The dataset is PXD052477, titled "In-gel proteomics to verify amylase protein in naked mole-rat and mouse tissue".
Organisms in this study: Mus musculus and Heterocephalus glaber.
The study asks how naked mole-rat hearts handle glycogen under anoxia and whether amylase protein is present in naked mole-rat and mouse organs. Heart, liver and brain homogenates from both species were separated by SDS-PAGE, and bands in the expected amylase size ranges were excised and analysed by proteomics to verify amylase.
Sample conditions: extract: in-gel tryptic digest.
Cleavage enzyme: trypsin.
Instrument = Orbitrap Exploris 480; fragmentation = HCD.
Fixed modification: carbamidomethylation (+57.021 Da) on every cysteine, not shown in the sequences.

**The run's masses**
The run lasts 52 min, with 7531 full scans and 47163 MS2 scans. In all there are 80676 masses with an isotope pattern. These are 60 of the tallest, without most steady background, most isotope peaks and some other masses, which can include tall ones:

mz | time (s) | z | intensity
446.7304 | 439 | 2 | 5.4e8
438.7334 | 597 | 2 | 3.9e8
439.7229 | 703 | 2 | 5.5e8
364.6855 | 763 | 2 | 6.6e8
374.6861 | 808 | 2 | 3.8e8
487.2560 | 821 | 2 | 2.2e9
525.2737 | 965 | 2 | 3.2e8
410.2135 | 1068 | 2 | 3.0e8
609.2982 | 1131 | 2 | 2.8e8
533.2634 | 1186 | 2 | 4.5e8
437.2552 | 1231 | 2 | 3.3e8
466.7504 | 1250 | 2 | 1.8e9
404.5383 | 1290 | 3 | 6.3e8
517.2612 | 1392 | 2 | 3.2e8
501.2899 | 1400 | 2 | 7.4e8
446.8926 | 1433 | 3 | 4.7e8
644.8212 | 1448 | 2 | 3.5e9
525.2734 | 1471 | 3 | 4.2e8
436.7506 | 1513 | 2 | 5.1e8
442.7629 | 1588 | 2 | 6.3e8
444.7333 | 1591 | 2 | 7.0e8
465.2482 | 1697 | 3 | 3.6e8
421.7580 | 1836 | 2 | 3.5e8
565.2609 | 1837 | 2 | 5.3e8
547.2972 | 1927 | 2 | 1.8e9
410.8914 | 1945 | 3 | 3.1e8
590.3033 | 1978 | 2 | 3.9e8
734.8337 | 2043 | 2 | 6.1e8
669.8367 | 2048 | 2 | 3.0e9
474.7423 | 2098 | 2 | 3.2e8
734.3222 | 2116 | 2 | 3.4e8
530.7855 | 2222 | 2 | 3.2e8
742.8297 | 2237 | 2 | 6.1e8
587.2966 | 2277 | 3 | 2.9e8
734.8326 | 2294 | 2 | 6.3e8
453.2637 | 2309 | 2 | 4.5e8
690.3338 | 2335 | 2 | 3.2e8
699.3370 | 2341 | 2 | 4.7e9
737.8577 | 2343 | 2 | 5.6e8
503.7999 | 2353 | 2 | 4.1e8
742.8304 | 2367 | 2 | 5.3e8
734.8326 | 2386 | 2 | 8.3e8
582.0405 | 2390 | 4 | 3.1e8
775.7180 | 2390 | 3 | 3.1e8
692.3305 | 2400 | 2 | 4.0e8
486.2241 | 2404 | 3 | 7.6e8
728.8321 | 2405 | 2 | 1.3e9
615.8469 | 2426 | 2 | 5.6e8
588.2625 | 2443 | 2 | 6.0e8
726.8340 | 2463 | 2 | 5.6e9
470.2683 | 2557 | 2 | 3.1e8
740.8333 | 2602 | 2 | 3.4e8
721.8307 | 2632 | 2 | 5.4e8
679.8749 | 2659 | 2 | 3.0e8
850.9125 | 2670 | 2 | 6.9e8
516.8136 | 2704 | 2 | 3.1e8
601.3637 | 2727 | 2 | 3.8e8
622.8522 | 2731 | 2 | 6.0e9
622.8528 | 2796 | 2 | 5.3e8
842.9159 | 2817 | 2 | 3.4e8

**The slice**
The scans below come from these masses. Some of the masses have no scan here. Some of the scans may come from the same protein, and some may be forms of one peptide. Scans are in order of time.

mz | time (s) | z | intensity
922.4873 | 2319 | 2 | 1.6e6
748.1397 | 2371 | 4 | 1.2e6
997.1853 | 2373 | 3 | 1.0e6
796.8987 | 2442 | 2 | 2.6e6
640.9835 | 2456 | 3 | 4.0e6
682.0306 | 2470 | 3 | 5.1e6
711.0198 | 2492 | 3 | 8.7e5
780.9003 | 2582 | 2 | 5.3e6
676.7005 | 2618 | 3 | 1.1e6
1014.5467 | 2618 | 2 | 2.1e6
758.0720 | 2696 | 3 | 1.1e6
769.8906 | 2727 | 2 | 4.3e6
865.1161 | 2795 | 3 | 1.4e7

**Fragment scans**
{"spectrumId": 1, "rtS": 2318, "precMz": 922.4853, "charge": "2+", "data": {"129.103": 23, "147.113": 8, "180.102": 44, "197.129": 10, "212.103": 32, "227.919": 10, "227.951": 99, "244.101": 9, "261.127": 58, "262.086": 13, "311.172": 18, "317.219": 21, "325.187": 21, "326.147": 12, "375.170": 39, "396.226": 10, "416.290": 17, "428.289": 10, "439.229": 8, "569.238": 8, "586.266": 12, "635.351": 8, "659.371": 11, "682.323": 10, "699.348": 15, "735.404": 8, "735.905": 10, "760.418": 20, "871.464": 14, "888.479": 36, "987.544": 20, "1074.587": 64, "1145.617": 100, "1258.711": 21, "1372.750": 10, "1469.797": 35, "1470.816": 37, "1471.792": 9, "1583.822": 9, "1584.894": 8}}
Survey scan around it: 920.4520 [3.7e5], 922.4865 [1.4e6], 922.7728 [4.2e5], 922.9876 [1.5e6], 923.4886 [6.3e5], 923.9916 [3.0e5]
Rank 1: LM(+15.99)NPNIASVQTNEVGLK [confident]
Source protein: Carbamoyl-phosphate synthase [ammonia], mitochondrial (CPS1, A0A0P6J923, Heterocephalus glaber)
Peak assignments:
ion	m/z
y1	147.113
y3	317.219
y4	416.290
y6	659.371
y7	760.418
y8	888.479
y9	987.544
y10	1074.587
y11	1145.617
y12	1258.711
y13	1372.750
y14	1469.797
y14 2+	735.404
y15	1583.822
b2	261.127
b3	375.170
b5	586.266
b6	699.348
y1-H2O	129.103
y8-NH3	871.464
b2-CH4SO	197.129
b3-CH4SO	311.172
b5-NH3	569.238
b6-CH4SO	635.351
b6-NH3	682.323
int. NP	212.103
int. M(+15.99)N	262.086
int. PNI	325.187
int. NPN	326.147
int. PNIA	396.226
int. NPNI	439.229
y14 2+ isotope	735.905

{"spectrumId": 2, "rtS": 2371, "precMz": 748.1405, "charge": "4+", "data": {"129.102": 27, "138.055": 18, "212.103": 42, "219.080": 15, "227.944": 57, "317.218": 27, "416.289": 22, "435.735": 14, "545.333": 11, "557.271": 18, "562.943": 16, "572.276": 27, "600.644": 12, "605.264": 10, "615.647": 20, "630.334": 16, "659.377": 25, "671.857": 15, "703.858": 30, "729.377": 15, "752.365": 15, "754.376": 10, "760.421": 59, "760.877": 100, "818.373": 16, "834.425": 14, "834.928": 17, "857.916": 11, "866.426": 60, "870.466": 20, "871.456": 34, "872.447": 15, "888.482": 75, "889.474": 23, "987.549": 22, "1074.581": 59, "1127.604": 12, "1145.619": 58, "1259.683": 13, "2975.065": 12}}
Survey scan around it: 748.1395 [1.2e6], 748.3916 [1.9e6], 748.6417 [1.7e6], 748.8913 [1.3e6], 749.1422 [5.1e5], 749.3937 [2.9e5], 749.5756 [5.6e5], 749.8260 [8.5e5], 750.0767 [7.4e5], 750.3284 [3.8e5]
Compared with scan 1, this peptide measures about 1145.58 Da heavier. Shared peaks include that scan's y3, y4, y6, y7, y8, y9, y10 and y11.
Rank 1: AM(+15.99)KEENVKTVLM(+15.99)NPNIASVQTNEVGLK [confident]
Source protein: Carbamoyl-phosphate synthase [ammonia], mitochondrial (CPS1, A0A0P6J923, Heterocephalus glaber)
Peak assignments:
ion	m/z
y3	317.218
y4	416.289
y5	545.333
y6	659.377
y7	760.421
y8	888.482
y9	987.549
y10	1074.581
y11	1145.619
b2	219.080
b5	605.264
b7	818.373
b11	1259.683
b11 2+	630.334
b12 2+	703.858
b13 2+	760.877
b15 2+	866.426
b16 3+	615.647
y1-H2O	129.102
y8-H2O	870.466
y8-NH3	871.456
y8-H2O 2+	435.735
y11-H2O	1127.604
b7-CH4SO	754.376
b13-NH3 2+	752.365
b15-NH3 2+	857.916
int. NP	212.103

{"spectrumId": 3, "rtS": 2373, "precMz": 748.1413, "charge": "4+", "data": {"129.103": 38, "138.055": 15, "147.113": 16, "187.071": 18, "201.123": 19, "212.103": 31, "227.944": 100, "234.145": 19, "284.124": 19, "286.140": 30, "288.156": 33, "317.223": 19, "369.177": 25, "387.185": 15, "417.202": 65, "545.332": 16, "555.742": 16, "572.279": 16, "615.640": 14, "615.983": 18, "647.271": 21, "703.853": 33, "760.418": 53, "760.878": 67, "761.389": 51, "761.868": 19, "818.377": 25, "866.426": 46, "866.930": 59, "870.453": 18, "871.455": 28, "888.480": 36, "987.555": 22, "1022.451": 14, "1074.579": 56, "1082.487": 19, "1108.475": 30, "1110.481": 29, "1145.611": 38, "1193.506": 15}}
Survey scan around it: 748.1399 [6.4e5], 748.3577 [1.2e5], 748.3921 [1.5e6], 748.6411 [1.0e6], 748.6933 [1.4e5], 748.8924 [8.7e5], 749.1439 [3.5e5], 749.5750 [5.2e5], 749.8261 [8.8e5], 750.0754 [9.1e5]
The same precursor as scan 2 and at about the same time. The peaks in common include scan 2's b16 3+, y3, y5, y7, y8, y9, y10 and y11.
Rank 1: AM(+15.99)KEENVKTVLM(+15.99)NPNIASVQTNEVGLK [probable]
Source protein: Carbamoyl-phosphate synthase [ammonia], mitochondrial (CPS1, A0A0P6J923, Heterocephalus glaber)
Peak assignments:
ion	m/z
y1	147.113
y3	317.223
y5	545.332
y7	760.418
y8	888.480
y9	987.555
y10	1074.579
y11	1145.611
b7	818.377
b12 2+	703.853
b13 2+	760.878
b15 2+	866.426
b16 3+	615.640
y1-H2O	129.103
y8-H2O	870.453
y8-NH3	871.455
int. EVG	286.140
b15 2+ isotope	866.930

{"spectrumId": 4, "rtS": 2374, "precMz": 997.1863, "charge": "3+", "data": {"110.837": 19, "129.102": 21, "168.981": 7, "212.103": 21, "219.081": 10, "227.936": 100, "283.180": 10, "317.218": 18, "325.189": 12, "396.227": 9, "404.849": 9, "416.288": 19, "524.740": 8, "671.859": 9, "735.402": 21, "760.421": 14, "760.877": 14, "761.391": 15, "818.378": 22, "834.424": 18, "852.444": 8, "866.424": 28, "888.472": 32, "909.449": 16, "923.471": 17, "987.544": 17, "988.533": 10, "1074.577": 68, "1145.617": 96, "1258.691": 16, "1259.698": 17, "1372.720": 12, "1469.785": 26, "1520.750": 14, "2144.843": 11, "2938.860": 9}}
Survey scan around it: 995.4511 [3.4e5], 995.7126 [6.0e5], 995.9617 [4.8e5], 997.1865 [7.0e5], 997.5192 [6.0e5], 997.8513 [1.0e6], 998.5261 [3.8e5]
The same neutral mass as scan 3, at another charge and at about the same time. Recurring here: scan 3's b13 2+, b15 2+, y3, y7, y8, y9, y10 and y11.
Rank 1: AM(+15.99)KEENVKTVLM(+15.99)NPNIASVQTNEVGLK [probable]
Source protein: Carbamoyl-phosphate synthase [ammonia], mitochondrial (CPS1, A0A0P6J923, Heterocephalus glaber)
Peak assignments:
ion	m/z
y3	317.218
y4	416.288
y7	760.421
y8	888.472
y9	987.544
y10	1074.577
y11	1145.617
y12	1258.691
y13	1372.720
y14	1469.785
y14 2+	735.402
b2	219.081
b7	818.378
b13	1520.750
b13 2+	760.877
b15 2+	866.424
y1-H2O	129.102
int. NP	212.103
int. PNI	325.189
int. PNIA	396.227
y12 isotope	1259.698

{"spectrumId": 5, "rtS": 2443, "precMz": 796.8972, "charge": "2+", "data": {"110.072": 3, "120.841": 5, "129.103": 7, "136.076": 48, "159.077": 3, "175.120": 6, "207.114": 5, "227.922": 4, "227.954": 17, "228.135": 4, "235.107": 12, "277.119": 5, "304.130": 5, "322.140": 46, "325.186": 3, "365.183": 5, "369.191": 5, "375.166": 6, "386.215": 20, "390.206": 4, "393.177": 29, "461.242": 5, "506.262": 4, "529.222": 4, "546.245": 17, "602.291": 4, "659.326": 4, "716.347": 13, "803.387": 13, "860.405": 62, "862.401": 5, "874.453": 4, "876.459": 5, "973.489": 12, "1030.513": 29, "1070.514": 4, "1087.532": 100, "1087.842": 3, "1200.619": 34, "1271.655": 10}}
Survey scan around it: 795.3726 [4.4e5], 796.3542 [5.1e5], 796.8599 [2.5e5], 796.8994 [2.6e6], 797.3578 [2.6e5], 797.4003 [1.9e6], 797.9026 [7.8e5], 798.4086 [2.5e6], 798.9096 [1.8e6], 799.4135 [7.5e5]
Rank 1: SAYALGGLGSGICPNR [confident]
Source protein: Carbamoyl-phosphate synthase [ammonia], mitochondrial (CPS1, A0A0P6J923, Heterocephalus glaber)
Peak assignments:
ion	m/z
y1	175.120
y3	386.215
y4	546.245
y5	659.326
y6	716.347
y7	803.387
y8	860.405
y9	973.489
y10	1030.513
y11	1087.532
y12	1200.619
y13	1271.655
b2	159.077
b3	322.140
b4	393.177
b5	506.262
y3-NH3	369.191
y4-NH3	529.222
y11-NH3	1070.514
b3-H2O	304.130
b4-H2O	375.166
b7-H2O	602.291
a4	365.183
int. AY-CO	207.114
int. LGG	228.135
int. AY	235.107
Y immonium	136.076

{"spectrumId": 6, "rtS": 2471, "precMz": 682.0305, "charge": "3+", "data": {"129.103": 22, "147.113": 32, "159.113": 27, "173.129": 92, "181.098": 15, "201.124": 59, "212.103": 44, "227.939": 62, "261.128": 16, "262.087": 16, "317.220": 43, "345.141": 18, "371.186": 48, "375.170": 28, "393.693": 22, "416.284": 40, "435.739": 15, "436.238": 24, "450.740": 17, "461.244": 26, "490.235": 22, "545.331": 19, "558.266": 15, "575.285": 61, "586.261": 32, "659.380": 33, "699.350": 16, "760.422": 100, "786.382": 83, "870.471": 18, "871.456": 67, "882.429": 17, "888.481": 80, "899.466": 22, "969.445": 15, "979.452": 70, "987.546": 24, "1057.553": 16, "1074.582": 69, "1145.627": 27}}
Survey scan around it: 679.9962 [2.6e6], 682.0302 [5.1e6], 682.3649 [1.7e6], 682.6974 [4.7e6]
Relative to scan 1, the neutral mass is about 200.11 Da heavier. The peaks in common include that scan's y3, y4, y6, y7, y8, y9, y10 and y11. Shifted by that mass: that scan's b2 to 461.244 (b4 here), b3 to 575.285 (b5 here), b5 to 786.382 (b7 here), b6 to 899.466 (b8 here).
Rank 1: TVLM(+15.99)NPNIASVQTNEVGLK [confident]
Source protein: Carbamoyl-phosphate synthase [ammonia], mitochondrial (CPS1, A0A0P6J923, Heterocephalus glaber)
Peak assignments:
ion	m/z
y1	147.113
y3	317.220
y3 2+	159.113
y4	416.284
y5	545.331
y6	659.380
y7	760.422
y8	888.481
y9	987.546
y10	1074.582
y11	1145.627
b2	201.124
b4	461.244
b5	575.285
b7	786.382
b8	899.466
y1-H2O	129.103
y8-H2O	870.471
y8-NH3	871.456
y8-H2O 2+	435.739
b5-NH3	558.266
a2	173.129
int. NP	212.103
int. LM(+15.99)	261.128
int. M(+15.99)N	262.087
int. TNE	345.141
int. LM(+15.99)N	375.170

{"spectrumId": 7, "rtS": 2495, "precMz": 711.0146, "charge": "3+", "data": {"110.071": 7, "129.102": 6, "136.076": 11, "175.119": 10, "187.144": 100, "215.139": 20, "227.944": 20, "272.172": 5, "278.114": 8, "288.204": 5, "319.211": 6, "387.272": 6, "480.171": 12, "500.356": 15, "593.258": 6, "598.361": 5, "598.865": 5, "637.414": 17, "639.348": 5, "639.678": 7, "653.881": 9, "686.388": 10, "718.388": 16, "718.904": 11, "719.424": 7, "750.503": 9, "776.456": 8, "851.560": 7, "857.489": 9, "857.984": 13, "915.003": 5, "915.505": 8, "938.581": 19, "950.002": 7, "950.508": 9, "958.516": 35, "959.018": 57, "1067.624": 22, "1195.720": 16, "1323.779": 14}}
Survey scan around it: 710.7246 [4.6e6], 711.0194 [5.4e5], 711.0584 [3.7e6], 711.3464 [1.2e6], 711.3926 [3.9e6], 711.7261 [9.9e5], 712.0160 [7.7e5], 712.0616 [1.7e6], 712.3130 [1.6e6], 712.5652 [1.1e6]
Rank 1: TSACFEPSLDYM(+15.99)VTKIPR [possible]
Source protein: Carbamoyl-phosphate synthase [ammonia], mitochondrial (CPS1, A0A0P6J923, Heterocephalus glaber), if the peptide is right
Peak assignments:
ion	m/z
y1	175.119
y2	272.172
y12 2+	718.388
y12-CH4SO 2+	686.388
Y immonium	136.076

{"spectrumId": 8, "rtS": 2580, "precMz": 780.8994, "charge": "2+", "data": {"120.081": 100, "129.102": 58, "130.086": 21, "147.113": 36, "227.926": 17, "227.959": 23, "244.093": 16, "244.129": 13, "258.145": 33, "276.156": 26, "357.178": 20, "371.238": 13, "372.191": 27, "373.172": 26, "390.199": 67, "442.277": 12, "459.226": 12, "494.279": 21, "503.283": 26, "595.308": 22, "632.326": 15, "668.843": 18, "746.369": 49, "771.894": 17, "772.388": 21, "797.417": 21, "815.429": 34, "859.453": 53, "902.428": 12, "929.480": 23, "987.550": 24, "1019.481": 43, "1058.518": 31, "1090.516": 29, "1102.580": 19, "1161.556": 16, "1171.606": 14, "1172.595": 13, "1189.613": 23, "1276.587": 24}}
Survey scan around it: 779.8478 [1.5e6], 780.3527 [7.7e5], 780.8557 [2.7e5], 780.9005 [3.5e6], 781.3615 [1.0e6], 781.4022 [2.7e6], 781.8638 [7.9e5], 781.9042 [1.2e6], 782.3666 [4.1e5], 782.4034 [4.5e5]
Rank 1: (-17.03)-QLFSDKLNEINEK [confident]
Source protein: Carbamoyl-phosphate synthase [ammonia], mitochondrial (CPS1, A0A0P6J923, Heterocephalus glaber)
Peak assignments:
ion	m/z
y1	147.113
y2	276.156
y3	390.199
y4	503.283
y5	632.326
y6	746.369
y7	859.453
y8	987.550
y8 2+	494.279
y9	1102.580
y10	1189.613
y10 2+	595.308
y11 2+	668.843
b3	372.191
b4	459.226
b7	815.429
b8	929.480
b9	1058.518
b10	1171.606
y1-H2O	129.102
y1-NH3	130.086
y2-H2O	258.145
y3-NH3	373.172
b7-H2O	797.417
precursor-H2O 2+	771.894
precursor-NH3 2+	772.388
int. NE	244.093
int. DK	244.129
int. LNE	357.178
F immonium	120.081

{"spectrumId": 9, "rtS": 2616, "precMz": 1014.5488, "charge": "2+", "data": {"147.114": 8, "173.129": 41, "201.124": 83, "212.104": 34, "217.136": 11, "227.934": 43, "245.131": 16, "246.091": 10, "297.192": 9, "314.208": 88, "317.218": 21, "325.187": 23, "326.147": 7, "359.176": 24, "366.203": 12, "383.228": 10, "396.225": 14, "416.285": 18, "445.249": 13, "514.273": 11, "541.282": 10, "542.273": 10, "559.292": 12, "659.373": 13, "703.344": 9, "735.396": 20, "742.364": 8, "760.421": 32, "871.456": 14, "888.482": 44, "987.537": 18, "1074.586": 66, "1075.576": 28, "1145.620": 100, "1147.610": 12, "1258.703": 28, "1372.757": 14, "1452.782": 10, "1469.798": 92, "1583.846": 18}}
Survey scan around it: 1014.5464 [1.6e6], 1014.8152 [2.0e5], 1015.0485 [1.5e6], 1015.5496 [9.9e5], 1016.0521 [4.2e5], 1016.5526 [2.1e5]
Compared with scan 6, the neutral mass is about 15.99 Da lighter. Recurring here: scan 6's y1, y3, y4, y6, y7, y8, y10 and y11. Shifted by that mass: that scan's b4 to 445.249, b5 to 559.292.
Rank 1: TVLMNPNIASVQTNEVGLK [confident]
Source protein: Carbamoyl-phosphate synthase [ammonia], mitochondrial (CPS1, A0A0P6J923, Heterocephalus glaber)
Peak assignments:
ion	m/z
y1	147.114
y3	317.218
y4	416.285
y6	659.373
y7	760.421
y8	888.482
y10	1074.586
y11	1145.620
y12	1258.703
y13	1372.757
y14	1469.798
y14 2+	735.396
y15	1583.846
b2	201.124
b3	314.208
b4	445.249
b5	559.292
y8-NH3	871.456
y14-NH3	1452.782
b5-H2O	541.282
a2	173.129
int. NP	212.104
int. LM-CO	217.136
int. LM	245.131
int. MN	246.091
int. PNI	325.187
int. NPN	326.147
int. LMN	359.176
int. PNIA	396.225

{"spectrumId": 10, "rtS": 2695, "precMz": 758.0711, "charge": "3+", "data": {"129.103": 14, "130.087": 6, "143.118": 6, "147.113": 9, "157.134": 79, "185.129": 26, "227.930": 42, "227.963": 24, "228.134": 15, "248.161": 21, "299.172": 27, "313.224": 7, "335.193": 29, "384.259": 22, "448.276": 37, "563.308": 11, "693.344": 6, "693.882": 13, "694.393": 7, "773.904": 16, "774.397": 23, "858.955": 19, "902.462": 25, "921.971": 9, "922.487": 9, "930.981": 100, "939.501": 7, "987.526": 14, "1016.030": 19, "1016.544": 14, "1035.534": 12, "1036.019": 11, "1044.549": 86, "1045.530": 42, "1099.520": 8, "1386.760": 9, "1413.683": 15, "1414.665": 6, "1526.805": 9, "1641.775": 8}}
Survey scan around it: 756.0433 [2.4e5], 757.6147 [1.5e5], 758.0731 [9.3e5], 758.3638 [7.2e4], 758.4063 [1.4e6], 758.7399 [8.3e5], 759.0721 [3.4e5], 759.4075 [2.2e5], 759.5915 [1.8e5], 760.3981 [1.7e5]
Rank 1: ALGGLGSGICPNRETLLDLSTK [confident]
Source protein: Carbamoyl-phosphate synthase [ammonia], mitochondrial (CPS1, A0A0P6J923, Heterocephalus glaber)
Peak assignments:
ion	m/z
y1	147.113
y2	248.161
y3	335.193
y4	448.276
y5	563.308
y12	1386.760
y12 2+	693.882
y13 2+	773.904
y15 2+	858.955
y16 2+	902.462
y17 2+	930.981
y18 2+	987.526
y19 2+	1016.030
y20 2+	1044.549
b2	185.129
b4	299.172
y1-H2O	129.103
y1-NH3	130.087
y17-H2O 2+	921.971
y20-H2O 2+	1035.534
y20-NH3 2+	1036.019
a2	157.134
int. LGG	228.134

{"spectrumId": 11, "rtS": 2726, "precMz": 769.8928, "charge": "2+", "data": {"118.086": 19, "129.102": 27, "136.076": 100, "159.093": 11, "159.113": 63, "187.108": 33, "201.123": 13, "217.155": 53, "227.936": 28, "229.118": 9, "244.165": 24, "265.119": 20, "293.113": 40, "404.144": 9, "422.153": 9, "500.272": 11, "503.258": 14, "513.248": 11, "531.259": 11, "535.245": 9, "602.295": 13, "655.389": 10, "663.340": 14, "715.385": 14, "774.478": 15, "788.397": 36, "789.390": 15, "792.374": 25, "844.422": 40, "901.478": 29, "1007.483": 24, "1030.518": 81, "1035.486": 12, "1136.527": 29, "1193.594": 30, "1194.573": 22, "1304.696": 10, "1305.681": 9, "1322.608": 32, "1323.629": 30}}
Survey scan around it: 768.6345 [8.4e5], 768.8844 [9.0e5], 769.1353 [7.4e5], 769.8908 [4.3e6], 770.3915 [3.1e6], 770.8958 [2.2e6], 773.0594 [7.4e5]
Rank 1: SVTGWKEIEYEVV [confident]
Source protein: Carbamoyl-phosphate synthase [ammonia], mitochondrial (CPS1, A0A0P6J923, Heterocephalus glaber)
Peak assignments:
ion	m/z
y1	118.086
y2	217.155
b2	187.108
b5	531.259
b7	788.397
b8	901.478
b9	1030.518
b10	1193.594
b11	1322.608
b5-H2O	513.248
a2	159.113
a5	503.258
int. VT	201.123
int. EV	229.118
int. EY-CO	265.119
int. EY	293.113
int. EYE-H2O	404.144
int. EYE	422.153
int. KEIE	500.272
Y immonium	136.076
W immonium	159.093

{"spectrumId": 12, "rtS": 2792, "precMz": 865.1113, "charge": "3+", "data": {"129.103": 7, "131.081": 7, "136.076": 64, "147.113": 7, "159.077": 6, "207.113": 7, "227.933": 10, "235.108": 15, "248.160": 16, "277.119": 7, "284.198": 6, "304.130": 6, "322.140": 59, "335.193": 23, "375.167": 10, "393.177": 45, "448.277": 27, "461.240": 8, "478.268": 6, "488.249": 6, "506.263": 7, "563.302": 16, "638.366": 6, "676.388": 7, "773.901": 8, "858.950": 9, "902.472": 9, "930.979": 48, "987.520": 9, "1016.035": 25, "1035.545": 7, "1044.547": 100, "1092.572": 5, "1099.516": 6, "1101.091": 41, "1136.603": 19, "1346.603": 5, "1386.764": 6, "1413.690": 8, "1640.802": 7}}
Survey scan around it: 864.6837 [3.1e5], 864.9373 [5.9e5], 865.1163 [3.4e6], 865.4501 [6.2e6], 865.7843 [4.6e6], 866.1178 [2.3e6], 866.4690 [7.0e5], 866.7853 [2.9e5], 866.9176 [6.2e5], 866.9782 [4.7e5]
Relative to scan 10, the neutral mass is about 321.12 Da heavier. Shared peaks include that scan's y5, y12, y13 2+, y15 2+, y16 2+, y17 2+, y18 2+ and y20 2+.
Rank 1: SAYALGGLGSGICPNRETLLDLSTK [probable]
Source protein: Carbamoyl-phosphate synthase [ammonia], mitochondrial (CPS1, A0A0P6J923, Heterocephalus glaber)
Peak assignments:
ion	m/z
y1	147.113
y2	248.160
y3	335.193
y4	448.277
y5	563.302
y6	676.388
y12	1386.764
y13 2+	773.901
y15 2+	858.950
y16 2+	902.472
y17 2+	930.979
y18 2+	987.520
y20 2+	1044.547
y21 2+	1101.091
y22 2+	1136.603
b2	159.077
b3	322.140
b4	393.177
b5	506.263
b20 2+	1016.035
y1-H2O	129.103
y20-H2O 2+	1035.545
y21-NH3 2+	1092.572
b3-H2O	304.130
b4-H2O	375.167
b5-H2O	488.249
a2	131.081
a5	478.268
int. AY-CO	207.113
int. AY	235.108
Y immonium	136.076

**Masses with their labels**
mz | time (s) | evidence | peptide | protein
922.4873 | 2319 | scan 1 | LM(+15.99)NPNIASVQTNEVGLK | CPS1
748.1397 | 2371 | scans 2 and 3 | AM(+15.99)KEENVKTVLM(+15.99)NPNIASVQTNEVGLK | CPS1
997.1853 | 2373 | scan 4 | AM(+15.99)KEENVKTVLM(+15.99)NPNIASVQTNEVGLK | CPS1
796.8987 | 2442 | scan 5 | SAYALGGLGSGICPNR | CPS1
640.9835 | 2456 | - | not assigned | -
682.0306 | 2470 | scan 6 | TVLM(+15.99)NPNIASVQTNEVGLK | CPS1
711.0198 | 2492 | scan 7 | TSACFEPSLDYM(+15.99)VTKIPR (uncertain) | CPS1, if the peptide is right
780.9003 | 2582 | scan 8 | (-17.03)-QLFSDKLNEINEK | CPS1
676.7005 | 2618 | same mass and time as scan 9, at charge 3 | TVLMNPNIASVQTNEVGLK | CPS1
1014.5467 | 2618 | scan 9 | TVLMNPNIASVQTNEVGLK | CPS1
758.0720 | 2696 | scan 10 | ALGGLGSGICPNRETLLDLSTK | CPS1
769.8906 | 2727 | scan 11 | SVTGWKEIEYEVV | CPS1
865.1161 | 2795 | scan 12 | SAYALGGLGSGICPNRETLLDLSTK | CPS1

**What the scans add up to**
- Scans 1, 2, 3, 4, 5, 6, 8, 9, 10, 11 and 12: 8 peptides of Carbamoyl-phosphate synthase [ammonia], mitochondrial (CPS1, A0A0P6J923, Heterocephalus glaber). These scans cover residues 452-478, 549-561, 589-613 and 626-638 of its 1501 residues. Scan 7 may belong here too.